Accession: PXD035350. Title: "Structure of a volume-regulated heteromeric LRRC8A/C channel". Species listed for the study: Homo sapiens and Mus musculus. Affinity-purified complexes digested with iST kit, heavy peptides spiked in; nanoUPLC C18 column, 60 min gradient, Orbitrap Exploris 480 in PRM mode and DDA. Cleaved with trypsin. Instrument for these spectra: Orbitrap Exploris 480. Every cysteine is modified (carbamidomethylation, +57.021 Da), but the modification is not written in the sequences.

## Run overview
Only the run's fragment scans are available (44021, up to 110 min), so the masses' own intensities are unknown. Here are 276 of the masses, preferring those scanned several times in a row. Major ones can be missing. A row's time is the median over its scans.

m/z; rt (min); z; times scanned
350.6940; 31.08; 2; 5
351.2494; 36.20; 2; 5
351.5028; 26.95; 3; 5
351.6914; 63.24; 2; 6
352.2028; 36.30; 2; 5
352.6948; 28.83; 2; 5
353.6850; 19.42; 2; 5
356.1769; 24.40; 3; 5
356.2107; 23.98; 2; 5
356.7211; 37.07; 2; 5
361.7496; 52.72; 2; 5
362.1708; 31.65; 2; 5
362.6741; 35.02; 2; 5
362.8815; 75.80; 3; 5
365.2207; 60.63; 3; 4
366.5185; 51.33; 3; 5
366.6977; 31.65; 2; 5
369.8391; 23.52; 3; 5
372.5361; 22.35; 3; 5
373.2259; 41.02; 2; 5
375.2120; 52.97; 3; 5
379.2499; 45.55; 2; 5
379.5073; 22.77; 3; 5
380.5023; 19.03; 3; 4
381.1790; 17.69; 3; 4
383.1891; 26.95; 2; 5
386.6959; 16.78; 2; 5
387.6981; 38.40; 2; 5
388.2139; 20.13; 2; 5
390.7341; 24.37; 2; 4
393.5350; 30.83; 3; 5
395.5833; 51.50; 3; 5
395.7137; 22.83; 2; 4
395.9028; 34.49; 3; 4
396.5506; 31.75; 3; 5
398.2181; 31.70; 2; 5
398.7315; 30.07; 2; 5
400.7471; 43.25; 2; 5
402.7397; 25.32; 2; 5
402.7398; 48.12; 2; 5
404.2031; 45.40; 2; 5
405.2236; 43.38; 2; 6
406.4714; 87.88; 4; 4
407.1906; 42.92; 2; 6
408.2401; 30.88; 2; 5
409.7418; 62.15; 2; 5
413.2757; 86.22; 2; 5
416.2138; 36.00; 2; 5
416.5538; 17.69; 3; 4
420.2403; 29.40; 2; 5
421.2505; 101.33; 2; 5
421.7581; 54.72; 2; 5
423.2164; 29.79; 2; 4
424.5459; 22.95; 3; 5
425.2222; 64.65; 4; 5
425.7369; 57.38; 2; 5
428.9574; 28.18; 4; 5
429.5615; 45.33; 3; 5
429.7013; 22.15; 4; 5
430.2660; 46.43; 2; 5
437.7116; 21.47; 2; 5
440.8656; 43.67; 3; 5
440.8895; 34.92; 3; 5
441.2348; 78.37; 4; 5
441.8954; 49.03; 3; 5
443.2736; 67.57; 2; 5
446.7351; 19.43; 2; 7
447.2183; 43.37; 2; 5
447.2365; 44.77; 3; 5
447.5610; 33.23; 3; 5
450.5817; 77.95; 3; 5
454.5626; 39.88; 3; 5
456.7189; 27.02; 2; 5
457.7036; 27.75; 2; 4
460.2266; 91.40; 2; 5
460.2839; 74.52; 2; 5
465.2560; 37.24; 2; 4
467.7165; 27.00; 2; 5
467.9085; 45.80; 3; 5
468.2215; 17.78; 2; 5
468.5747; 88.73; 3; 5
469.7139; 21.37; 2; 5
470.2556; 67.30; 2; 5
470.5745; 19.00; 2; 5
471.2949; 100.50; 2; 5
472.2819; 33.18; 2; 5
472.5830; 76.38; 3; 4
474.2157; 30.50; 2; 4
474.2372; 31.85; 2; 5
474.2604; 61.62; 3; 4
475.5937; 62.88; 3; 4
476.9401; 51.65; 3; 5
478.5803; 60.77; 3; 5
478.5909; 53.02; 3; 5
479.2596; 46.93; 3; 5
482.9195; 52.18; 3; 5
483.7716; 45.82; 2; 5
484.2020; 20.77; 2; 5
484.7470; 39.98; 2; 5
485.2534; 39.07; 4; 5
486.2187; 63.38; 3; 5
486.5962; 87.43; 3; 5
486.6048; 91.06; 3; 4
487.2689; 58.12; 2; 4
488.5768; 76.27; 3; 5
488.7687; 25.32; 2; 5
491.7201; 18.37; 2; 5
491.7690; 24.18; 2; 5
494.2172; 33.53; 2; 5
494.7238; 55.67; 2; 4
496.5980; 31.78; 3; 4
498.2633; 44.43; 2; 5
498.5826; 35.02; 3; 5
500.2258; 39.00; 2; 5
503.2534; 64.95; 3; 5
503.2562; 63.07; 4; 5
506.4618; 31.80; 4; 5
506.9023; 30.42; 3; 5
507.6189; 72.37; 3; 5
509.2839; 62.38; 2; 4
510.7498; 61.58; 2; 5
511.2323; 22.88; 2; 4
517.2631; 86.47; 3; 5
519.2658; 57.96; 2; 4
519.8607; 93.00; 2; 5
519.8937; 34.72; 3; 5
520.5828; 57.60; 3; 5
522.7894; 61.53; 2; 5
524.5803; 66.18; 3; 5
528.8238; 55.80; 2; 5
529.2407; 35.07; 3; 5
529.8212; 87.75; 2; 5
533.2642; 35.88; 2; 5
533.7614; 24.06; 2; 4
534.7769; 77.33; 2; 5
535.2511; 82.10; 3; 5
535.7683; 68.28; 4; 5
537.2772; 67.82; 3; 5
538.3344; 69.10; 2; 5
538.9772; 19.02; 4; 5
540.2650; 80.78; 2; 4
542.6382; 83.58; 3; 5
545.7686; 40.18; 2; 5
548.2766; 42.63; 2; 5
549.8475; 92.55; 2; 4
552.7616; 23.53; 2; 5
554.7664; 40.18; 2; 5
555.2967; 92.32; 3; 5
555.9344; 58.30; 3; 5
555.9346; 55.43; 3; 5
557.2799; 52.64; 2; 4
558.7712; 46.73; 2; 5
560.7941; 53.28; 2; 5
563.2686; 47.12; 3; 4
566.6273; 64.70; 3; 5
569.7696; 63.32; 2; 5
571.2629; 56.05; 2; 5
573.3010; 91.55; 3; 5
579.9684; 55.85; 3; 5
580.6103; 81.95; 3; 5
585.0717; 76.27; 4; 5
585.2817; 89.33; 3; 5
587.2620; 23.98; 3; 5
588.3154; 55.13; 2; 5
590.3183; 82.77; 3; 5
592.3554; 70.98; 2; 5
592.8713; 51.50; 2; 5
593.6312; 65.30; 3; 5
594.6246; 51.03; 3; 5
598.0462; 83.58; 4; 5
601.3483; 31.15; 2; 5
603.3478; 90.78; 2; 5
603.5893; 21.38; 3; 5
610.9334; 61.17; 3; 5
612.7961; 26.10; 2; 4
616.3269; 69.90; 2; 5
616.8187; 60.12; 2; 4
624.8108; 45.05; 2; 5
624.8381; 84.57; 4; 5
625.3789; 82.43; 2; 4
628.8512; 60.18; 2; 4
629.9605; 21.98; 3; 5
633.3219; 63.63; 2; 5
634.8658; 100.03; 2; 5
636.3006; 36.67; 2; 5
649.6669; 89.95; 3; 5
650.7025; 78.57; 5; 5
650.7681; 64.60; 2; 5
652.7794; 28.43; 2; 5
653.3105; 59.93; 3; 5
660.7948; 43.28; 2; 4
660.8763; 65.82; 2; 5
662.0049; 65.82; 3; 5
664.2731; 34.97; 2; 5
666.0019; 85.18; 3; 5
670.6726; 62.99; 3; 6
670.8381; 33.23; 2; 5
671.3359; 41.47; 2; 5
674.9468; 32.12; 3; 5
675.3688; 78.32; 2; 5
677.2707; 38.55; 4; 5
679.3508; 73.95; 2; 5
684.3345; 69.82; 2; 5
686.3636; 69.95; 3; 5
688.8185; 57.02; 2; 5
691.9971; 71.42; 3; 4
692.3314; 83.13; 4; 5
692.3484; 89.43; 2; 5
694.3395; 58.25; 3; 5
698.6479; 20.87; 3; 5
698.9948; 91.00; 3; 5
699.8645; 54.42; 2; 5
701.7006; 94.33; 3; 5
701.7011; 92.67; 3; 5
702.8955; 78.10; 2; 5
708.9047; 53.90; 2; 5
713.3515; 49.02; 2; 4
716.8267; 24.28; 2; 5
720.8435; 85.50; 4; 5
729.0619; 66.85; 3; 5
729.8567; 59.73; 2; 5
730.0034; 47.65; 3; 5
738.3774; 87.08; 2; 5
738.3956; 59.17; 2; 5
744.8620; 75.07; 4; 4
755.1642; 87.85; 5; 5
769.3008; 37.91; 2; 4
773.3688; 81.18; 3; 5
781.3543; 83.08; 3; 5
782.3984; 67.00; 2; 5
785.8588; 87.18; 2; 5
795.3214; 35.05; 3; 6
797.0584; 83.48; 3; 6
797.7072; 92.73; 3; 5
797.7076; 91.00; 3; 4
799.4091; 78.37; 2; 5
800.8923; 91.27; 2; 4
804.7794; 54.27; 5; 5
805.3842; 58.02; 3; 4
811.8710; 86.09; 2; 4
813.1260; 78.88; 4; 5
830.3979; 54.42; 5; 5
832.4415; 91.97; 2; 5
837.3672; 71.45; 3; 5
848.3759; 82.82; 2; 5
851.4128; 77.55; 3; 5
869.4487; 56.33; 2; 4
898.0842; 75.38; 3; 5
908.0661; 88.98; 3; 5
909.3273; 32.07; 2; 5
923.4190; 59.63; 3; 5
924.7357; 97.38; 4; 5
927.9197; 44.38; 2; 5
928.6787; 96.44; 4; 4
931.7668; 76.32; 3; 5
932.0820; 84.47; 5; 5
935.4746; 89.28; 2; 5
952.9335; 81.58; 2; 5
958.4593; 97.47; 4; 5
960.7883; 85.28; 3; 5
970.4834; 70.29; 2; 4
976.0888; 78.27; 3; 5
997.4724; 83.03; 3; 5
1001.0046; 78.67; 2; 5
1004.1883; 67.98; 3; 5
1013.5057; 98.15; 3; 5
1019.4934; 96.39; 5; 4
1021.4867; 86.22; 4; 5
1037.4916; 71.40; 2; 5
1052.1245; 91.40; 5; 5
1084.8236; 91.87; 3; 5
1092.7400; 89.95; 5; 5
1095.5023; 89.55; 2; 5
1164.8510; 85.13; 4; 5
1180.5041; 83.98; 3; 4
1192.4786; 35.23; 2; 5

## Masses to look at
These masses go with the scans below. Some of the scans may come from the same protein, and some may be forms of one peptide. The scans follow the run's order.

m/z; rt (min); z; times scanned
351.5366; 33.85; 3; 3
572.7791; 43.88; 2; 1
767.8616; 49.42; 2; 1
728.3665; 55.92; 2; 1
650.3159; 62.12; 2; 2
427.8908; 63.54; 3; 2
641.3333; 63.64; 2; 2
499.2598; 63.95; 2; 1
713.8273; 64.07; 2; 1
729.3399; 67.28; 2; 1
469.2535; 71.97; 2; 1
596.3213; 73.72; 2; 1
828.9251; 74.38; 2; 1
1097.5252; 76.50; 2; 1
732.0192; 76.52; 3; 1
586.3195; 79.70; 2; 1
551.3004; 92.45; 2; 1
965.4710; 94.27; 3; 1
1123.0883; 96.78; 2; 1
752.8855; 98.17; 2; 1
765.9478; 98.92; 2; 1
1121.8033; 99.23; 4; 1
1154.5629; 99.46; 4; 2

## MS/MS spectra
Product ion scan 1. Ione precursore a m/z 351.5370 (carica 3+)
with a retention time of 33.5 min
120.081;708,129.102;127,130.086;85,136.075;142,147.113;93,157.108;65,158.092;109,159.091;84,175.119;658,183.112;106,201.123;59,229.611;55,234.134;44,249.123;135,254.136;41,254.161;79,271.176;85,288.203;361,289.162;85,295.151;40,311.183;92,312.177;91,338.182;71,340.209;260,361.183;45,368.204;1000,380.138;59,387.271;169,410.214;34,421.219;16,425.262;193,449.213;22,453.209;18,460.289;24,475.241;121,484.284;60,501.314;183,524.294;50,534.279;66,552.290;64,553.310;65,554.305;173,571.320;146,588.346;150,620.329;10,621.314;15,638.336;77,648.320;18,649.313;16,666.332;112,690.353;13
Assignments: y1 +R at 175.119; y2 +L at 288.203; y3 +V at 387.271; y4 +N at 501.314; y5 +S at 588.346; b2 +RP at 254.161; b3 +G at 311.183; b4 +G at 368.204; b6 +PS at 552.290; b7 +N at 666.332; y1-H2O at 157.108; y1-NH3 at 158.092; y2-NH3 at 271.176; y4-NH3 at 484.284; y5-NH3 at 571.320; b6-H2O at 534.279; b7-H2O at 648.320; a4 at 340.209; a6 at 524.294; a7 at 638.336
Top hit: RPGGPSNVLR, secure
Source protein: Vacuolar protein sorting-associated protein 53 homolog (VPS53, Q5VIR6)

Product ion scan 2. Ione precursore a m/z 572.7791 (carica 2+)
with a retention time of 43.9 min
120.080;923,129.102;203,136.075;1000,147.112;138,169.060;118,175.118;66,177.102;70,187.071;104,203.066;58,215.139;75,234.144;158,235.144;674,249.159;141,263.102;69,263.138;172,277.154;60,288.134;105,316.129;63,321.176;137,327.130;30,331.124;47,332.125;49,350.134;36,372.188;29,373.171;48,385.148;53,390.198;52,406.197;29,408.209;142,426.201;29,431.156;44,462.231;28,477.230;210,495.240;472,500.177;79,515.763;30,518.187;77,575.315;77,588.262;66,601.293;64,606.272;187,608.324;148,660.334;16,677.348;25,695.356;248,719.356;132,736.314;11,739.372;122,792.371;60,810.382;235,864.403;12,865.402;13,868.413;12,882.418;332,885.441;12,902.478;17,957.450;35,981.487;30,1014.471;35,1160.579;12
Assignments: y1 +K at 147.112; y3 +QD at 390.198; y4 +S at 477.230; y5 +E at 606.272; y6 +I at 719.356; y7 +Y at 882.418; y8 +V at 981.487; b2 +YV at 263.138; b3 +Y at 426.201; y1-H2O at 129.102; y3-H2O at 372.188; y3-NH3 at 373.171; y5-H2O at 588.262; y7-H2O at 864.403; b7-H2O at 865.402; a2 at 235.144; int. YI-CO at 249.159; int. YI at 277.154; int. SQD at 331.124; int. YIE at 406.197; Y immonium at 136.075
Top hit: YVYIESQDK, secure
Source protein: Vacuolar protein sorting-associated protein 53 homolog (VPS53, Q5VIR6)

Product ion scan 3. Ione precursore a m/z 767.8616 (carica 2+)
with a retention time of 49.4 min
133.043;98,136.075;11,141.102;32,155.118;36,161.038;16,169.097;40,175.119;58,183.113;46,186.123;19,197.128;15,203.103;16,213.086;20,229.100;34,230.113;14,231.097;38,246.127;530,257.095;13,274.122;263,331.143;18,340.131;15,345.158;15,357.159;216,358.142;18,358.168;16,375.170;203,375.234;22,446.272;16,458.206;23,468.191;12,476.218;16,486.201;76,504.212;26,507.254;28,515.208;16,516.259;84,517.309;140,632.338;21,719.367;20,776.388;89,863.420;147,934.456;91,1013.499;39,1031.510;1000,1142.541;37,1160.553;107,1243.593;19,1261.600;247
Assignments: y1 +R at 175.119; y3 +SI at 375.234; y4 +A at 446.272; y5 +A at 517.309; y6 +D at 632.338; y7 +S at 719.367; y8 +G at 776.388; y9 +S at 863.420; y10 +A at 934.456; y11 +P at 1031.510; y11 2+ at 516.259; y12 +E at 1160.553; y13 +T at 1261.600; b2 +CL at 274.122; b3 +T at 375.170; b4 +E at 504.212; y11-H2O at 1013.499; y11-H2O 2+ at 507.254; y12-H2O at 1142.541; y13-H2O at 1243.593; b3-H2O at 357.159; b4-H2O at 486.201; a1 at 133.043; a2 at 246.127; a4 at 476.218; int. PA-CO at 141.102; int. PA at 169.097; int. TE-CO at 203.103; int. TE-H2O at 213.086; int. AAS at 230.113; int. TE at 231.097; int. PASGSD at 515.208
Top hit: CLTEPASGSDAASIR, secure
Source protein: Complex I assembly factor ACAD9, mitochondrial (ACAD9, Q9H845)

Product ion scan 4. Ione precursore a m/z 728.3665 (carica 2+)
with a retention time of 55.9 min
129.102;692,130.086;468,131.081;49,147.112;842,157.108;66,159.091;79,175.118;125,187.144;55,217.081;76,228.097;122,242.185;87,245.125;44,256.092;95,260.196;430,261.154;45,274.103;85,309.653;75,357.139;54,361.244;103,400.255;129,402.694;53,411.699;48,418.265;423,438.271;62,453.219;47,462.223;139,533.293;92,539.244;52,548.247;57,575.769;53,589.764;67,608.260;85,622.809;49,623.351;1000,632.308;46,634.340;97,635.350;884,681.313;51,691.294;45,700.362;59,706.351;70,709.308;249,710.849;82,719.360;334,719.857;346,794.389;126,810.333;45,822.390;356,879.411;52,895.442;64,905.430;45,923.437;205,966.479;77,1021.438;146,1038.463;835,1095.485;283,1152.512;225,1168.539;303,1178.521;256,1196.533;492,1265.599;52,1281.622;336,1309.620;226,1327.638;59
Assignments: y1 +K at 147.112; y2 +L at 260.196; y3 +T at 361.244; y4 +G at 418.265; y5 +D at 533.293; y6 +T at 634.340; b5 at 608.260; b6 +T at 709.308; b7 +L at 822.390; b7 2+ at 411.699; b8 +T at 923.437; b8 2+ at 462.223; b9 +D at 1038.463; b10 +G at 1095.485; b10 2+ at 548.247; b11 +T at 1196.533; b12 +L at 1309.620; y1-H2O at 129.102; y1-NH3 at 130.086; y2-H2O at 242.185; y4-H2O at 400.255; y12-H2O at 1281.622; b6-H2O at 691.294; b7-H2O 2+ at 402.694; b8-H2O at 905.430; b8-H2O 2+ at 453.219; b9-NH3 at 1021.438; b10-H2O 2+ at 539.244; b11-H2O at 1178.521; b11-H2O 2+ at 589.764; a6 at 681.313; a8 at 895.442; a11 at 1168.539; parent-H2O 2+ at 719.360; parent-NH3 2+ at 719.857; int. TD at 217.081; int. TDG-H2O at 256.092; int. TDG at 274.103
Top hit: RFSGCTLTDGTLK, secure
Source protein: Vacuolar protein sorting-associated protein 53 homolog (VPS53, Q5VIR6)

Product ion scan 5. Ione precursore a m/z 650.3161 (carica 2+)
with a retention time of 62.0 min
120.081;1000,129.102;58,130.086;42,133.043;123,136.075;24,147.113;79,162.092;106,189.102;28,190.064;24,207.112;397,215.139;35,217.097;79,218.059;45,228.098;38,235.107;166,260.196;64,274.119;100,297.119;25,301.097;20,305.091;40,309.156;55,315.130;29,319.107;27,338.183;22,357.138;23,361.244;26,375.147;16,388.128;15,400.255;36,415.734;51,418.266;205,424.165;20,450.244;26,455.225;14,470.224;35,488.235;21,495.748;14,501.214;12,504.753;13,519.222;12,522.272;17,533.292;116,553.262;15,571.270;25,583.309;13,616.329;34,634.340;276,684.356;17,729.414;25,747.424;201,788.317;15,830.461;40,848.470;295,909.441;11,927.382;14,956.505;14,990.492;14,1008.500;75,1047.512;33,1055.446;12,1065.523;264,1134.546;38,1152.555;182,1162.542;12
Relative to scan 4, the neutral mass is about 156.10 Da lighter. Shared peaks include scan 4's y1, y2, y3, y4, y5 and y6.
Assignments: y1 +K at 147.113; y2 +L at 260.196; y3 +T at 361.244; y4 +G at 418.266; y5 +D at 533.292; y6 +T at 634.340; y7 +L at 747.424; y8 +T at 848.470; y9 +C at 1008.500; y9 2+ at 504.753; y10 +G at 1065.523; y11 +S at 1152.555; b2 +FS at 235.107; y1-H2O at 129.102; y1-NH3 at 130.086; y4-H2O at 400.255; y6-H2O at 616.329; y7-H2O at 729.414; y8-H2O at 830.461; y8-H2O 2+ at 415.734; y9-H2O at 990.492; y9-H2O 2+ at 495.748; y10-H2O at 1047.512; y11-H2O at 1134.546; b2-H2O at 217.097; b3-H2O at 274.119; a2 at 207.112; int. GC-CO at 190.064; int. TL at 215.139; int. GC at 218.059; int. GCT-H2O at 301.097; int. SGC at 305.091; int. GCT at 319.107; int. TDGT at 375.147; F immonium at 120.081; C(cam) immonium at 133.043
Top hit: FSGCTLTDGTLK, secure
Source protein: Vacuolar protein sorting-associated protein 53 homolog (VPS53, Q5VIR6)

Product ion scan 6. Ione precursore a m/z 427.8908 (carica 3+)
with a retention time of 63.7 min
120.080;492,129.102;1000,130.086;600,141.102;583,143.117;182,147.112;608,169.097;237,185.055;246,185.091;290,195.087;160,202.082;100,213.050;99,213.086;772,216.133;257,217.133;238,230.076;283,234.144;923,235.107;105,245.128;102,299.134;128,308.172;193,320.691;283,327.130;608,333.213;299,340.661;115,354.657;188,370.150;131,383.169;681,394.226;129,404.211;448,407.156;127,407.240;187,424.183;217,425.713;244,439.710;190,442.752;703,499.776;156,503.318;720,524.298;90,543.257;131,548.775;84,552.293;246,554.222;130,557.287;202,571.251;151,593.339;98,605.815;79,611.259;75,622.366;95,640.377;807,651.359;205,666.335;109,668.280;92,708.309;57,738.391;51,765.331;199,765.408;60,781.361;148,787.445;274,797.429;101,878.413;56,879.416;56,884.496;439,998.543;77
Assignments: y1 +K at 147.112; y2 +S at 234.144; y3 +V at 333.213; y5 +GI at 503.318; y6 +H at 640.377; y6 2+ at 320.691; y7 +F at 787.445; y7 2+ at 394.226; y8 +P at 884.496; y8 2+ at 442.752; y9 +N at 998.543; y9 2+ at 499.776; y10 2+ +D at 557.287; y11 2+ +P at 605.815; y11 3+ at 404.211; b2 +AP at 169.097; y1-H2O at 129.102; y1-NH3 at 130.086; y2-H2O at 216.133; y6-H2O at 622.366; y10-NH3 2+ at 548.775; a2 at 141.102; int. PD-CO at 185.091; int. HG at 195.087; int. DN-CO at 202.082; int. PD at 213.086; int. PF-CO at 217.133; int. DN at 230.076; int. PF at 245.128; int. HGI at 308.172; int. PDN at 327.130; int. HGIV at 407.240; int. PDNP at 424.183; int. PFHGI at 552.293; int. PDNPF at 571.251; int. PFHGIV at 651.359; int. PDNPFH at 708.309; F immonium at 120.080
Top hit: APDNPFHGIVSK, secure
Source protein: Vacuolar protein sorting-associated protein 53 homolog (VPS53, Q5VIR6)

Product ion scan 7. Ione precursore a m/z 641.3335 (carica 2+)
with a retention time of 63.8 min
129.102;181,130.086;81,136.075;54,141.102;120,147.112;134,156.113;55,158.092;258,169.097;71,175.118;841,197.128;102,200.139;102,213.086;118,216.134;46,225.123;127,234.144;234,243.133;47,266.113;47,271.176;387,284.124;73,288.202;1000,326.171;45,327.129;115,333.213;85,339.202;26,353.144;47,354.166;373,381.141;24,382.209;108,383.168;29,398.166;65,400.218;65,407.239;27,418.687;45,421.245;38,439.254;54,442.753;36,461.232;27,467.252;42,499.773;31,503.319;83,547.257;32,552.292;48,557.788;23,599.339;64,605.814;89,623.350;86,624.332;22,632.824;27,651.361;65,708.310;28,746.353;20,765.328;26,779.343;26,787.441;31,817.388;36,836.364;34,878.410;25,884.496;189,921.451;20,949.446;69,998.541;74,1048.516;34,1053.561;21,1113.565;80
Same neutral mass as scan 6, at another charge and at about the same time. Recurring here: scan 6's y3, y5, y7, y8, y8 2+, y9, y9 2+ and y11 2+.
Assignments: y1 +K at 147.112; y2 +S at 234.144; y3 +V at 333.213; y5 +GI at 503.319; y7 +FH at 787.441; y8 +P at 884.496; y8 2+ at 442.753; y9 +N at 998.541; y9 2+ at 499.773; y10 +D at 1113.565; y11 2+ +P at 605.814; b2 +AP at 169.097; b3 +D at 284.124; b4 +N at 398.166; b7 +PFH at 779.343; b8 +G at 836.364; b8 2+ at 418.687; b9 +I at 949.446; b10 +V at 1048.516; y1-H2O at 129.102; y1-NH3 at 130.086; y2-H2O at 216.134; y6-NH3 at 623.350; b3-H2O at 266.113; b4-NH3 at 381.141; a2 at 141.102; a9 at 921.451; parent-NH3 2+ at 632.824; int. PDN at 327.129; int. HGIV at 407.239; int. PFHGI at 552.292; int. PFHGIV at 651.361; int. PDNPFH at 708.310
Top hit: APDNPFHGIVSK, secure
Source protein: Vacuolar protein sorting-associated protein 53 homolog (VPS53, Q5VIR6)

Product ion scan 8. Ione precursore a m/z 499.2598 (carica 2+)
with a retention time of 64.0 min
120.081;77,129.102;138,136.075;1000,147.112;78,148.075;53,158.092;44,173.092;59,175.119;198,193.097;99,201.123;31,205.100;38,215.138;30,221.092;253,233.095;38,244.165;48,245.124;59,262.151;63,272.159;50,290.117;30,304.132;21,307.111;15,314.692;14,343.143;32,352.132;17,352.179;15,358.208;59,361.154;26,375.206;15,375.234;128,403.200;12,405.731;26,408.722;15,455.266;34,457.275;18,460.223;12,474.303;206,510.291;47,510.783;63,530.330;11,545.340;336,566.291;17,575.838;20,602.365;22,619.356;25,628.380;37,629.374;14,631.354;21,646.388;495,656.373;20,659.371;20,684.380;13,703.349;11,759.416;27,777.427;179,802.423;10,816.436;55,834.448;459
Assignments: y1 +R at 175.119; y2 +S at 262.151; y3 +L at 375.234; y4 +V at 474.303; y5 +A at 545.340; y6 +T at 646.388; y7 +M at 777.427; y8 +G at 834.448; b2 +YG at 221.092; b3 +M at 352.132; y1-NH3 at 158.092; y2-NH3 at 245.124; y3-NH3 at 358.208; y4-NH3 at 457.275; y6-H2O at 628.380; y6-H2O 2+ at 314.692; y7-H2O at 759.416; y8-H2O at 816.436; y8-H2O 2+ at 408.722; a2 at 193.097; int. TA at 173.092; int. LS at 201.123; int. MT-CO at 205.100; int. MT at 233.095; int. TAV at 272.159; int. GMT at 290.117; int. MTA at 304.132; int. GMTA at 361.154; int. MTAV at 403.200; Y immonium at 136.075
Top hit: YGMTAVLSR, secure
Source protein: Complex I assembly factor ACAD9, mitochondrial (ACAD9, Q9H845)

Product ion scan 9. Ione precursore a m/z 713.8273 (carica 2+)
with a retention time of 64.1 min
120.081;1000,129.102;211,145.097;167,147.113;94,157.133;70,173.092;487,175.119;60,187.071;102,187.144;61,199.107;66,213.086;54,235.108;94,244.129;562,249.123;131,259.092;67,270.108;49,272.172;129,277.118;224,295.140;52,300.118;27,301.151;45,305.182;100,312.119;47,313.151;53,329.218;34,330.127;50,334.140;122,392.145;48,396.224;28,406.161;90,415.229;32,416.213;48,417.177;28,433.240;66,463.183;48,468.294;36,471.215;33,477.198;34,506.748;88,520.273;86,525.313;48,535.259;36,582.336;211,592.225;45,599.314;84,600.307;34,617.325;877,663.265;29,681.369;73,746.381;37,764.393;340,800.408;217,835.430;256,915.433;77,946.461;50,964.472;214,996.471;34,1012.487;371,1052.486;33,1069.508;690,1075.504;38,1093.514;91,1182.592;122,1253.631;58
Assignments: y1 +K at 147.113; y3 +GT at 305.182; y4 +Q at 433.240; y5 +S at 520.273; y6 +P at 617.325; y7 +F at 764.393; y8 +A at 835.430; y9 +E at 964.472; y10 +E at 1093.514; b2 +AD at 187.071; b3 +F at 334.140; b4 +E at 463.183; b5 +E at 592.225; b6 +A at 663.265; y1-H2O at 129.102; y4-H2O at 415.229; y4-NH3 at 416.213; y6-H2O at 599.314; y7-H2O at 746.381; y9-H2O at 946.461; y10-H2O at 1075.504; int. FE-CO at 249.123; int. EE at 259.092; int. FE at 277.118; int. PSQ-H2O at 295.140; int. EEA-H2O at 312.119; int. PSQ at 313.151; int. EEA at 330.127; int. DFE at 392.145; int. FEE at 406.161; int. FEEA at 477.198; F immonium at 120.081
Top hit: ADFEEAFPSQGTK, secure
Source protein: Vacuolar protein sorting-associated protein 53 homolog (VPS53, Q5VIR6)

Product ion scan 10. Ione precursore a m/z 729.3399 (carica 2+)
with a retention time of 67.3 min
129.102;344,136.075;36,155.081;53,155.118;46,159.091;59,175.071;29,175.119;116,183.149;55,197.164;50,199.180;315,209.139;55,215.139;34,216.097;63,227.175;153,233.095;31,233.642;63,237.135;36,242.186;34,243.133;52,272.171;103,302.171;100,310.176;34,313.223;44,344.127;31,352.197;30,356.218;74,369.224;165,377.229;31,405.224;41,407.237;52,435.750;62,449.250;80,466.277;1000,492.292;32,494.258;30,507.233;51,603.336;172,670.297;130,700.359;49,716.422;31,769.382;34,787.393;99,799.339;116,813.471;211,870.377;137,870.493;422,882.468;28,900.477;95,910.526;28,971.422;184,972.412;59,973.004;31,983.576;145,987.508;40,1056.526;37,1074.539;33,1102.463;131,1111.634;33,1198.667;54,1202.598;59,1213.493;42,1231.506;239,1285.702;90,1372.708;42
Assignments: y1 +R at 175.119; y4 +ACT at 507.233; y5 +Y at 670.297; y6 +E at 799.339; y7 +A at 870.377; y8 +T at 971.422; y9 +M at 1102.463; y10 +E at 1231.506; b2 +LI at 227.175; b3 +E at 356.218; y10-H2O at 1213.493; a2 at 199.180; Y immonium at 136.075
Top hit: LIEMTAEYACTR, secure
Source protein: Complex I assembly factor ACAD9, mitochondrial (ACAD9, Q9H845)
Probably co-isolated: KLASQGDSISSQLGPIHPPPR, charge 3, m/z 729.06; its peaks: b2 at 242.186; y2 at 272.171; b3 at 313.223; y3 at 369.224; y4 at 466.277; y5 at 603.336; b7 at 700.359; y6 at 716.422; b8 at 787.393; y7 at 813.471; y8 at 870.493; b9 at 900.477; y9 at 983.576; b10 at 987.508; b11 at 1074.539; y10 at 1111.634; y11 at 1198.667; b12 at 1202.598; y12 at 1285.702; b14 at 1372.708

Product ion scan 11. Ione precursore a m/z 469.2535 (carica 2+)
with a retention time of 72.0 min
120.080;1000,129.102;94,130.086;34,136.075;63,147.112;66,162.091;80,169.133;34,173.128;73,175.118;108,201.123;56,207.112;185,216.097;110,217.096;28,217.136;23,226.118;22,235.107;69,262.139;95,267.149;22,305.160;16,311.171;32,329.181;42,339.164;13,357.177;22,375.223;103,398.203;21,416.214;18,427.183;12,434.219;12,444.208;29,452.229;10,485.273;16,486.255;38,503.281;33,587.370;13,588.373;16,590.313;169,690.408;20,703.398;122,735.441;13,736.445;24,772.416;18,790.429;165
Assignments: y1 +K at 147.112; y2 +D at 262.139; y3 +L at 375.223; y4 +Q at 503.281; y5 +S at 590.313; y6 +L at 703.398; y7 +S at 790.429; b2 +FS at 235.107; y1-H2O at 129.102; y1-NH3 at 130.086; y4-H2O at 485.273; y4-NH3 at 486.255; y7-H2O at 772.416; b2-H2O at 217.096; a2 at 207.112; int. SL-CO at 173.128; int. SL at 201.123; int. SQ at 216.097; int. LSQ-H2O at 311.171; int. LSQ at 329.181; int. QLD at 357.177; int. SLSQ at 416.214; int. SQLD at 444.208; F immonium at 120.080
Top hit: FSLSQLDK, secure
Source protein: Complex I assembly factor ACAD9, mitochondrial (ACAD9, Q9H845)

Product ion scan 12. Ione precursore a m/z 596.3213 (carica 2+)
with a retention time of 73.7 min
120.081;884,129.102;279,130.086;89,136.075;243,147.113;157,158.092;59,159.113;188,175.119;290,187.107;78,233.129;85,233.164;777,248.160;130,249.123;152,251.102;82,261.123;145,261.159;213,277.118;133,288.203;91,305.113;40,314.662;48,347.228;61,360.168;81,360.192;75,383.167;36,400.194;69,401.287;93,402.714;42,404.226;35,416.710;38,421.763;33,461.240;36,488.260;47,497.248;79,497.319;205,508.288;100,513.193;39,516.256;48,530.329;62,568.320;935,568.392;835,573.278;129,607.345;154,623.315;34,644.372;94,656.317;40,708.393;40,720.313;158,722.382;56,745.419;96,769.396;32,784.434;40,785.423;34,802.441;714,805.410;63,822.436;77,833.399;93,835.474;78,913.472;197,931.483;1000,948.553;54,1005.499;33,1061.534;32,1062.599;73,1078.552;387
Assignments: y1 +R at 175.119; y2 +L at 288.203; y3 +I at 401.287; y4 +E at 530.329; y5 +N at 644.372; y6 +T at 745.419; y7 +G at 802.441; y8 +E at 931.483; y9 +F at 1078.552; b2 +IF at 261.159; y1-NH3 at 158.092; y7-H2O at 784.434; y8-H2O at 913.472; y9-NH3 at 1061.534; a2 at 233.164; int. FE-CO at 249.123; int. FE at 277.118; F immonium at 120.081
Top hit: IFEGTNEILR, secure
Source protein: Complex I assembly factor ACAD9, mitochondrial (ACAD9, Q9H845)

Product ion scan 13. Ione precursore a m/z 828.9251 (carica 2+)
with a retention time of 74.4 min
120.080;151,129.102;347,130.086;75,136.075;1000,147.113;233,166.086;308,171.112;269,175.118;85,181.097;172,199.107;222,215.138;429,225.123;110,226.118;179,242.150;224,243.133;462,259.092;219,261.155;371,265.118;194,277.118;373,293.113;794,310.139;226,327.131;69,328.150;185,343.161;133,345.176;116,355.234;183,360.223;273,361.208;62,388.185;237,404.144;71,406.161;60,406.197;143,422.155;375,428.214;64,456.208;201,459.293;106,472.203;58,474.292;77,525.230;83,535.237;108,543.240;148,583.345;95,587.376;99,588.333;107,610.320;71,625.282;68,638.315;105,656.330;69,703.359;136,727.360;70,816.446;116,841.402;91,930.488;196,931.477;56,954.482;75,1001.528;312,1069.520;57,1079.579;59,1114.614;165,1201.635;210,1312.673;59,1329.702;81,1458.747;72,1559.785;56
Assignments: y1 +K at 147.113; y2 +N at 261.155; y3 +V at 360.223; y4 +V at 459.293; y5 +E at 588.333; y6 +D at 703.359; y7 +I at 816.446; y8 +N at 930.488; y9 +A at 1001.528; y10 +L at 1114.614; y11 +S at 1201.635; y12 +Q at 1329.702; y13 +E at 1458.747; y14 +T at 1559.785; b2 +PT at 199.107; b3 +E at 328.150; b4 +Q at 456.208; b5 +S at 543.240; b6 +L at 656.330; b7 +A at 727.360; b8 +N at 841.402; b9 +I at 954.482; b10 +D at 1069.520; y1-H2O at 129.102; y1-NH3 at 130.086; y12-NH3 at 1312.673; b2-H2O at 181.097; b3-H2O at 310.139; b5-H2O at 525.230; b6-H2O at 638.315; a2 at 171.112; a4 at 428.214; int. NID at 343.161; int. NIDE at 472.203
Top hit: PTEQSLANIDEVVNK, secure
Source protein: Vacuolar protein sorting-associated protein 53 homolog (VPS53, Q5VIR6)

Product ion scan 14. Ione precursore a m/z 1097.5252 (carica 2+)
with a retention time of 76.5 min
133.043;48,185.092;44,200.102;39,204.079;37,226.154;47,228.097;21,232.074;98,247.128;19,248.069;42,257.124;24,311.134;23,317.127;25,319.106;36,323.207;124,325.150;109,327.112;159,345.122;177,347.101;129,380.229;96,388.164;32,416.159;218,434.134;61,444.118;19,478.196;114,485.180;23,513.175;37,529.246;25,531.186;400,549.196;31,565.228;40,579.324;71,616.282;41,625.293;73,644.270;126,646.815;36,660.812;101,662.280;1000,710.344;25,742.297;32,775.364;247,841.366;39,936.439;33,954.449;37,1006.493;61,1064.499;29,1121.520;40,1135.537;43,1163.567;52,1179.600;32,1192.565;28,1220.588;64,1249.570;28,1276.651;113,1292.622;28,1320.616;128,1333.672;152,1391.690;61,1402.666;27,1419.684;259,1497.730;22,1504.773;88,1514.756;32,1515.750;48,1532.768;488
Assignments: y2 +DL at 247.128; y4 +CA at 478.196; y5 +S at 565.228; y6 +P at 662.280; y7 +L at 775.364; b2 +AQ at 200.102; b3 +G at 257.124; b6 +PPK at 579.324; b10 at 1006.493; b11 +E at 1135.537; b12 +G at 1192.565; b13 +G at 1249.570; b13 2+ at 625.293; b14 +A at 1320.616; b14 2+ at 660.812; b15 +V at 1419.684; b15 2+ at 710.344; b16 +L at 1532.768; y6-H2O at 644.270; b13-H2O 2+ at 616.282; b15-NH3 at 1402.666; b16-H2O at 1514.756; b16-NH3 at 1515.750; a14 at 1292.622; a15 at 1391.690; a16 at 1504.773; int. PS at 185.092; int. CA-CO at 204.079; int. PK at 226.154; int. CA at 232.074; int. SC at 248.069; int. SCA at 319.106; int. PPK at 323.207; int. PSC-H2O at 327.112; int. PSC at 345.122; int. CAD at 347.101; int. GPPK at 380.229; int. PSCA at 416.159; int. SCAD at 434.134; int. PSCAD at 531.186; C(cam) immonium at 133.043
Top hit: AQGPPKPNTDEGGAVLPSCADL, secure
Source protein: Vacuolar protein sorting-associated protein 53 homolog (VPS53, Q5VIR6)

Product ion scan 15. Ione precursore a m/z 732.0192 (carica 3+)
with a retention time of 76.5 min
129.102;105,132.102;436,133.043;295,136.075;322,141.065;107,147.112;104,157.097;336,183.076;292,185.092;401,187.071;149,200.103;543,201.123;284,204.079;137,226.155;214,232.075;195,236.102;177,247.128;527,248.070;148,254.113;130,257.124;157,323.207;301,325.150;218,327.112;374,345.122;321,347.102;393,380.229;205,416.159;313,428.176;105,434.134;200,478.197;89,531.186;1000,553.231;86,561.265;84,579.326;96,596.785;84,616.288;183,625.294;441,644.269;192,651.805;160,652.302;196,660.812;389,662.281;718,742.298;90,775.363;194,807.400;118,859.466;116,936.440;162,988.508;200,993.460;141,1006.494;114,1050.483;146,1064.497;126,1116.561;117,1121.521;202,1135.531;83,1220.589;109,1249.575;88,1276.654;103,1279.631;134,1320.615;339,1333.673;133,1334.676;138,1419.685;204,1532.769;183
The same neutral mass as scan 14, at another charge and at about the same time. Recurring here: scan 14's b14, b14 2+, b15, b16, y2, y4, y6 and y7.
Assignments: y1 +L at 132.102; y2 +D at 247.128; y4 +CA at 478.197; y6 +PS at 662.281; y7 +L at 775.363; b2 +AQ at 200.103; b3 +G at 257.124; b6 +PPK at 579.326; b10 at 1006.494; b11 +E at 1135.531; b12 2+ +G at 596.785; b13 +G at 1249.575; b13 2+ at 625.294; b14 +A at 1320.615; b14 2+ at 660.812; b15 +V at 1419.685; b16 +L at 1532.769; y6-H2O at 644.269; b2-NH3 at 183.076; b13-H2O 2+ at 616.288; b14-H2O 2+ at 651.805; b14-NH3 2+ at 652.302; int. PPK at 323.207; int. PSC-H2O at 327.112; int. PSC at 345.122; int. CAD at 347.102; int. GPPK at 380.229; int. PSCA at 416.159; int. PNTD at 428.176; int. SCAD at 434.134; int. PSCAD at 531.186; C(cam) immonium at 133.043
Top hit: AQGPPKPNTDEGGAVLPSCADL, secure
Source protein: Vacuolar protein sorting-associated protein 53 homolog (VPS53, Q5VIR6)

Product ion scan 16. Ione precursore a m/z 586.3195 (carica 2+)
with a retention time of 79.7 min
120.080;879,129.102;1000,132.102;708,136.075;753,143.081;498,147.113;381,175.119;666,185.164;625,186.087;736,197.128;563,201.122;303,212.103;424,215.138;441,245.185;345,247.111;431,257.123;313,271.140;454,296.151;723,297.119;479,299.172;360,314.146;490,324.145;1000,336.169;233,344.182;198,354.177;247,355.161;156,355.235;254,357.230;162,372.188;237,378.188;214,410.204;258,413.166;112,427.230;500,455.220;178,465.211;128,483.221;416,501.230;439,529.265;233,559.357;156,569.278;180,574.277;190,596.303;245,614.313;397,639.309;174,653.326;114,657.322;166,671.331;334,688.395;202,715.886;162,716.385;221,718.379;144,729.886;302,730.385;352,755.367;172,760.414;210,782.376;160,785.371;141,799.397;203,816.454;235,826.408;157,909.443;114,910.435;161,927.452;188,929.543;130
Assignments: y1 +L at 132.102; y2 +I at 245.185; b2 +AA at 143.081; b3 +Q at 271.140; b4 +T at 372.188; b5 +E at 501.230; b6 +L at 614.313; b7 +G at 671.331; b8 +Q at 799.397; b9 +Q at 927.452; y3-H2O at 355.235; b4-H2O at 354.177; b4-NH3 at 355.161; b5-H2O at 483.221; b6-H2O at 596.303; b7-H2O at 653.326; b9-H2O at 909.443; int. LGQ at 299.172; int. GQQ at 314.146; int. TEL at 344.182; int. LGQQ at 427.230
Top hit: AAQTELGQQIL, secure
Source protein: Vacuolar protein sorting-associated protein 53 homolog (VPS53, Q5VIR6)

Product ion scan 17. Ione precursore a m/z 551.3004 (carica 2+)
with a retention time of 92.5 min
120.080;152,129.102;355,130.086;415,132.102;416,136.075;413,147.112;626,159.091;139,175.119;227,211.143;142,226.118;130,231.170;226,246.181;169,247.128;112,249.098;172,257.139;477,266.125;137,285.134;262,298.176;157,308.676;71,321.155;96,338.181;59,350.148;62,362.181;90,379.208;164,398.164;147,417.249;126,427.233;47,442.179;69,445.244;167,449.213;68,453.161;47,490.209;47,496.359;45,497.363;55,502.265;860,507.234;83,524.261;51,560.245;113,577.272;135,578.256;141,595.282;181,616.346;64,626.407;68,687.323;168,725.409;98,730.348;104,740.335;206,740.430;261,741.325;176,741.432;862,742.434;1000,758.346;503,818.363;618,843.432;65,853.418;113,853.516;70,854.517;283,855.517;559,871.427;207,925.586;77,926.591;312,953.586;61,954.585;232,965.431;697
Assignments: y1 +L at 132.102; y2 +V at 231.170; b2 +QH at 266.125; b3 +L at 379.208; b5 +SE at 595.282; b6 +Y at 758.346; b7 +L at 871.427; b2-NH3 at 249.098; b3-NH3 at 362.181; b4-NH3 at 449.213; b5-H2O at 577.272; b5-NH3 at 578.256; b6-H2O at 740.335; b6-NH3 at 741.325; b7-H2O at 853.418; a6 at 730.348; a7 at 843.432; int. HLS at 338.181; Y immonium at 136.075
Top hit: QHLSEYLVL, secure
Source protein: Vacuolar protein sorting-associated protein 53 homolog (VPS53, Q5VIR6)

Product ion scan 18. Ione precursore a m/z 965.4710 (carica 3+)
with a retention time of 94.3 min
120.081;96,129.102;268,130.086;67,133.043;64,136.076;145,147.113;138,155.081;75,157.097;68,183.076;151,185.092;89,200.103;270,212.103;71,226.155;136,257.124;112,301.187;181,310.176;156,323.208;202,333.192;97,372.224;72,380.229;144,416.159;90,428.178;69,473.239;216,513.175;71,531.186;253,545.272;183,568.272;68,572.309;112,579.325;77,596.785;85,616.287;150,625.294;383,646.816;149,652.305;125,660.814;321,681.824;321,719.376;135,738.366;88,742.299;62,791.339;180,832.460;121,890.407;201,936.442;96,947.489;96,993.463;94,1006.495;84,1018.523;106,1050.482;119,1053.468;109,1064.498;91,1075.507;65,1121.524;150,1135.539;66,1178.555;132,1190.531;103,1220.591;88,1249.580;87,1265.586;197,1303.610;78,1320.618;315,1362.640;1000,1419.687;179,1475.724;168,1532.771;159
Compared with scan 14, the neutral mass is about 700.36 Da heavier. The peaks in common include scan 14's b10, b11, b13, b13 2+, b14, b14 2+, b15 and b16. Moved by the same mass: that scan's y2 to 947.489 (y7 here), y4 to 1178.555 (y9 here), y5 to 1265.586 (y10 here), y6 to 1362.640 (y11 here), y7 to 1475.724 (y12 here).
Assignments: y1 +K at 147.113; y2 +Y at 310.176; y3 +Y at 473.239; y4 +V at 572.309; y5 +F at 719.376; y6 +L at 832.460; y7 +D at 947.489; y8 +A at 1018.523; y9 +C at 1178.555; y10 +S at 1265.586; y11 +P at 1362.640; y11 2+ at 681.824; y12 +L at 1475.724; y12 2+ at 738.366; b2 +AQ at 200.103; b3 +G at 257.124; b6 +PPK at 579.325; b10 at 1006.495; b11 +E at 1135.539; b11 2+ at 568.272; b12 2+ +G at 596.785; b13 +G at 1249.580; b13 2+ at 625.294; b14 +A at 1320.618; b14 2+ at 660.814; b15 +V at 1419.687; b16 +L at 1532.771; y1-H2O at 129.102; y1-NH3 at 130.086; y17-NH3 2+ at 936.442; y18-H2O 2+ at 993.463; b2-NH3 at 183.076; b13-H2O 2+ at 616.287; b14-NH3 2+ at 652.305; int. GP at 155.081; int. PS-CO at 157.097; int. PS at 185.092; int. PN at 212.103; int. PK at 226.155; int. PPK at 323.208; int. GPPK at 380.229; int. PSCA at 416.159; int. PNTD at 428.178; int. PSCAD at 531.186; F immonium at 120.081; C(cam) immonium at 133.043; Y immonium at 136.076
Top hit: AQGPPKPNTDEGGAVLPSCADLFVYYK, secure
Source protein: Vacuolar protein sorting-associated protein 53 homolog (VPS53, Q5VIR6)
Probably co-isolated: VKPEELESFCEGGMLDSDTLNPDWK, charge 3, m/z 966.10; its peaks: y2 at 333.192; y4 at 545.272; y9 at 1075.507; y10 at 1190.531; y11 at 1303.610

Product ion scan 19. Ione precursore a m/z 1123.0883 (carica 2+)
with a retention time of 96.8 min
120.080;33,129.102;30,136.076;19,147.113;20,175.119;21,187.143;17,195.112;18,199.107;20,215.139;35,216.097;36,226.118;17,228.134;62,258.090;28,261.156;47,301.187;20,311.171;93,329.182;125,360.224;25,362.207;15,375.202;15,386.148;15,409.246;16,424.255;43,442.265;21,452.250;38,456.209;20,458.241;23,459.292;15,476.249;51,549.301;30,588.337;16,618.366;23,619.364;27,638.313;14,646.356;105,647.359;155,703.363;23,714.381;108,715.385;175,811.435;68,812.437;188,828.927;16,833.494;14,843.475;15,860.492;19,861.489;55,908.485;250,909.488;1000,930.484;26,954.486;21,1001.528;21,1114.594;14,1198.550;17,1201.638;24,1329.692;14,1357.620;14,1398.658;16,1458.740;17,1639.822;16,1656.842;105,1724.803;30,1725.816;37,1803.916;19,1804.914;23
Relative to scan 13, the neutral mass is about 588.33 Da heavier. The peaks in common include scan 13's y5, y6, y8, y9, y10, y11, y12 and y13.
Assignments: y1 +K at 147.113; y2 +N at 261.156; y3 +V at 360.224; y4 +V at 459.292; y5 +E at 588.337; y6 +D at 703.363; y8 +NI at 930.484; y9 +A at 1001.528; y10 +L at 1114.594; y11 +S at 1201.638; y12 +Q at 1329.692; y13 +E at 1458.740; y15 +PT at 1656.842; y15 2+ at 828.927; y16 +F at 1803.916; b2 +IN at 228.134; b3 +T at 329.182; b4 +L at 442.265; y1-H2O at 129.102; y10-NH3 2+ at 549.301; b3-H2O at 311.171; b4-H2O at 424.255; b15-H2O at 1639.822; a3 at 301.187; int. TLF at 362.207; int. PTEQ at 456.209; int. NTLF at 476.249; F immonium at 120.080; y16 isotope at 1804.914
Top hit: INTLFPTEQSLANIDEVVNK, secure
Source protein: Vacuolar protein sorting-associated protein 53 homolog (VPS53, Q5VIR6)

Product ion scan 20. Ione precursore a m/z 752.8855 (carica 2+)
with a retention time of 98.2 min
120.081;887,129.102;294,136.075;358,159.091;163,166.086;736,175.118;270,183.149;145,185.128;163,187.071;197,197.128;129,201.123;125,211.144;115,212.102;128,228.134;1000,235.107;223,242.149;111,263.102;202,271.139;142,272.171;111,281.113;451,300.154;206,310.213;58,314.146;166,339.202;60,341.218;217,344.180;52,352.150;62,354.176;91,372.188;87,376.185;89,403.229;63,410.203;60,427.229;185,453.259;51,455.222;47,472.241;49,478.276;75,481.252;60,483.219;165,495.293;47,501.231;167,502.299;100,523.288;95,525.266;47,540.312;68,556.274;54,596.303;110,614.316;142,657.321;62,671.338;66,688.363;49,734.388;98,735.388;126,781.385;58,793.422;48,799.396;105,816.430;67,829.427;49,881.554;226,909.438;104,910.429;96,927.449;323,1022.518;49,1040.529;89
Compared with scan 16, the neutral mass is about 333.13 Da heavier. Shared peaks include scan 16's b3, b4, b5, b6, b7, b8 and b9.
Assignments: y1 +F at 166.086; y2 +D at 281.113; y3 +A at 352.150; b3 +AAQ at 271.139; b4 +T at 372.188; b5 +E at 501.231; b6 +L at 614.316; b7 +G at 671.338; b8 +Q at 799.396; b9 +Q at 927.449; b10 +I at 1040.529; y2-H2O at 263.102; y6-H2O at 688.363; y7-H2O at 816.430; b4-H2O at 354.176; b5-H2O at 483.219; b6-H2O at 596.303; b8-H2O at 781.385; b9-H2O at 909.438; b9-NH3 at 910.429; b10-H2O at 1022.518; int. LA at 185.128; int. AD at 187.071; int. QI at 242.149; int. ELG at 300.154; int. GQQ at 314.146; int. TEL at 344.180; int. LGQQ at 427.229; int. QTEL at 472.241; F immonium at 120.081
Top hit: AAQTELGQQILADF, secure
Source protein: Vacuolar protein sorting-associated protein 53 homolog (VPS53, Q5VIR6)

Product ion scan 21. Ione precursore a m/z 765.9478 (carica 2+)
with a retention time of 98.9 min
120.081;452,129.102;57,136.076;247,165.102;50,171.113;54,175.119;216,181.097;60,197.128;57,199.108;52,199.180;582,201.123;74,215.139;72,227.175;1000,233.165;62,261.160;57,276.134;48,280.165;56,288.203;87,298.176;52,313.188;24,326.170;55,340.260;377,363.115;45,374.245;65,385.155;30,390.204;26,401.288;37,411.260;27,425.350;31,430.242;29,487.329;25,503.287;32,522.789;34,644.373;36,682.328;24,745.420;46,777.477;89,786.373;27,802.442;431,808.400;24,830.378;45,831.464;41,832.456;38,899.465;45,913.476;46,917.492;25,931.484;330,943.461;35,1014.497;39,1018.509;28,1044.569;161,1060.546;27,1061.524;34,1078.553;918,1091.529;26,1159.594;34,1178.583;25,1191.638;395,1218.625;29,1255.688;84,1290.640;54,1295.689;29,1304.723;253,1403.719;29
Against scan 12, this peptide measures about 339.25 Da heavier. The peaks in common include that scan's y1, y2, y3, y5, y6, y7, y8 and y9.
Assignments: y1 +R at 175.119; y2 +L at 288.203; y3 +I at 401.288; y5 +NE at 644.373; y6 +T at 745.420; y7 +G at 802.442; y8 +E at 931.484; y9 +F at 1078.553; y10 +I at 1191.638; y11 +L at 1304.723; b2 +IL at 227.175; b3 +L at 340.260; y8-H2O at 913.476; y9-H2O at 1060.546; y9-NH3 at 1061.524; a2 at 199.180; int. IF-CO at 233.165; int. IF at 261.160; int. LIF at 374.245; int. IFE at 390.204; int. LLIF at 487.329; int. LIFE at 503.287; F immonium at 120.081
Top hit: ILLIFEGTNEILR, secure
Source protein: Complex I assembly factor ACAD9, mitochondrial (ACAD9, Q9H845)

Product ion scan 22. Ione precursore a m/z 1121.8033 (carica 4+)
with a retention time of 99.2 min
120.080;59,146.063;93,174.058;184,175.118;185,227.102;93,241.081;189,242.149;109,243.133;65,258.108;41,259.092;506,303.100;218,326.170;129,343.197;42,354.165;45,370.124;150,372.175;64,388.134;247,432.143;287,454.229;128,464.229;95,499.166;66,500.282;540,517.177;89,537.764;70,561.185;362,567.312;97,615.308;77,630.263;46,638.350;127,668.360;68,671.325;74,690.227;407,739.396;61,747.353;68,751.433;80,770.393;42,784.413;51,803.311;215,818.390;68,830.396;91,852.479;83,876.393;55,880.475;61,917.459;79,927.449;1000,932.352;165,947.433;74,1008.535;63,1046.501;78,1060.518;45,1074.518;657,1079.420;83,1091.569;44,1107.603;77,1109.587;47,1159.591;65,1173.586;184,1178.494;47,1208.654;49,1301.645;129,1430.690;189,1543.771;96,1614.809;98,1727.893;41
Assignments: y1 +R at 175.118; y4 +PLD at 500.282; y5 +D at 615.308; y7 +SQ at 830.396; y8 +P at 927.449; y8 2+ at 464.229; y9 +F at 1074.518; y9 2+ at 537.764; y10 +V at 1173.586; y11 +Q at 1301.645; y12 +E at 1430.690; y13 +I at 1543.771; y14 +A at 1614.809; y15 +L at 1727.893; b1 +[Acetyl]-M at 174.058; b2 +E at 303.100; b3 +E at 432.143; b4 +E at 561.185; b5 +E at 690.227; b6 +L at 803.311; b7 +E at 932.352; b8 +F at 1079.420; b9 +V at 1178.494; a1 at 146.063; int. PE at 227.102; int. EE-H2O at 241.081; int. LQ at 242.149; int. EL at 243.133; int. EQ at 258.108; int. EE at 259.092; int. PEV at 326.170; int. QLT at 343.197; int. EEL-H2O at 354.165; int. EEE-H2O at 370.124; int. EEL at 372.175; int. EEE at 388.134; int. PEVQ at 454.229; int. EEEE at 517.177; int. PEVQL at 567.312; int. PEVQLA at 638.350; F immonium at 120.080
Top hit: [Acetyl]-MEEEELEFVEELEAVLQLTPEVQLAIEQVFPSQDPLDR, secure
Source protein: Vacuolar protein sorting-associated protein 53 homolog (VPS53, Q5VIR6)

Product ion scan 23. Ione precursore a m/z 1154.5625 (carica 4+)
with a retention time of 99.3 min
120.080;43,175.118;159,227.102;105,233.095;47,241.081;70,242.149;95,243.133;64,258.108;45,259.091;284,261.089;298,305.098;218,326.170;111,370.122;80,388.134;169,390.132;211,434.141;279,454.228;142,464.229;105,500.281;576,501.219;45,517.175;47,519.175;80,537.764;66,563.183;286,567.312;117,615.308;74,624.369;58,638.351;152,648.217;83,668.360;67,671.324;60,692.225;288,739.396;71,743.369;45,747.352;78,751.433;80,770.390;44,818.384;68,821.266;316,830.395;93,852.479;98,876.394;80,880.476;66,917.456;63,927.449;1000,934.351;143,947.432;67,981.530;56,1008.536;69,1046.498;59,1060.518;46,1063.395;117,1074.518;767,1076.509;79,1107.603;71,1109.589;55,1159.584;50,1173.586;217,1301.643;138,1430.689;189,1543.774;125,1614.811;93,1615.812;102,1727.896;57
Relative to scan 22, the neutral mass is about 131.04 Da heavier. Recurring here: scan 22's y9, y9 2+, y10, y11, y12, y13, y14 and y15. Shifted by that mass: that scan's b1 to 305.098 (b2 here), b2 to 434.141 (b3 here), b3 to 563.183 (b4 here), b4 to 692.225 (b5 here), b5 to 821.266 (b6 here).
Assignments: y1 +R at 175.118; y4 +PLD at 500.281; y5 +D at 615.308; y6 +Q at 743.369; y7 +S at 830.395; y8 +P at 927.449; y8 2+ at 464.229; y9 +F at 1074.518; y9 2+ at 537.764; y10 +V at 1173.586; y11 +Q at 1301.643; y12 +E at 1430.689; y13 +I at 1543.774; y14 +A at 1614.811; y15 +L at 1727.896; b2 +[Acetyl]-MM at 305.098; b3 +E at 434.141; b4 +E at 563.183; b5 +E at 692.225; b6 +E at 821.266; b7 +L at 934.351; b8 +E at 1063.395; int. PE at 227.102; int. ME-CO at 233.095; int. EE-H2O at 241.081; int. LQ at 242.149; int. EL at 243.133; int. EQ at 258.108; int. EE at 259.091; int. ME at 261.089; int. PEV at 326.170; int. EEE-H2O at 370.122; int. EEE at 388.134; int. MEE at 390.132; int. PEVQ at 454.228; int. EEEL at 501.219; int. EEEE at 517.175; int. MEEE at 519.175; int. PEVQL at 567.312; int. PEVQLA at 638.351; F immonium at 120.080; y14 isotope at 1615.812
Top hit: [Acetyl]-MMEEEELEFVEELEAVLQLTPEVQLAIEQVFPSQDPLDR, secure
Source protein: Vacuolar protein sorting-associated protein 53 homolog (VPS53, Q5VIR6)

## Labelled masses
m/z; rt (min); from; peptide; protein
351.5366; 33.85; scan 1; RPGGPSNVLR; VPS53
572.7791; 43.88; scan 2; YVYIESQDK; VPS53
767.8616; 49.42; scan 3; CLTEPASGSDAASIR; ACAD9
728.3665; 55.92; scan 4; RFSGCTLTDGTLK; VPS53
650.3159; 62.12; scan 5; FSGCTLTDGTLK; VPS53
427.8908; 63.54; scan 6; APDNPFHGIVSK; VPS53
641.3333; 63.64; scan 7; APDNPFHGIVSK; VPS53
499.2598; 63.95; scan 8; YGMTAVLSR; ACAD9
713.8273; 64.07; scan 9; ADFEEAFPSQGTK; VPS53
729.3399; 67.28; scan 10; LIEMTAEYACTR; ACAD9
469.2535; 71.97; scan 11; FSLSQLDK; ACAD9
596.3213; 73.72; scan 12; IFEGTNEILR; ACAD9
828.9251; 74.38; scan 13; PTEQSLANIDEVVNK; VPS53
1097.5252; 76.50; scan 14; AQGPPKPNTDEGGAVLPSCADL; VPS53
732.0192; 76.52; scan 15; AQGPPKPNTDEGGAVLPSCADL; VPS53
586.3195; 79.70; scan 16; AAQTELGQQIL; VPS53
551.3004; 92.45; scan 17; QHLSEYLVL; VPS53
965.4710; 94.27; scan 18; AQGPPKPNTDEGGAVLPSCADLFVYYK; VPS53
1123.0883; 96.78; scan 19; INTLFPTEQSLANIDEVVNK; VPS53
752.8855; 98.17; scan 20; AAQTELGQQILADF; VPS53
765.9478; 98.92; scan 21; ILLIFEGTNEILR; ACAD9
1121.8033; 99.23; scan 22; [Acetyl]-MEEEELEFVEELEAVLQLTPEVQLAIEQVFPSQDPLDR; VPS53
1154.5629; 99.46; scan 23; [Acetyl]-MMEEEELEFVEELEAVLQLTPEVQLAIEQVFPSQDPLDR; VPS53

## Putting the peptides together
- Scans 1, 2, 4, 5, 6, 7, 9, 13, 14, 15, 16, 17, 18, 19, 20, 22 and 23: 15 peptides of Vacuolar protein sorting-associated protein 53 homolog (VPS53, Q5VIR6). These scans cover residues 1-39, 48-67, 206-239, 263-271, 361-373, 412-423, 430-438 and 453-479 of its 832 residues.
- Scans 3, 8, 10, 11, 12 and 21: 6 peptides of Complex I assembly factor ACAD9, mitochondrial (ACAD9, Q9H845). These scans cover residues 179-193, 318-329, 421-433, 541-549 and 581-588 of its 621 residues.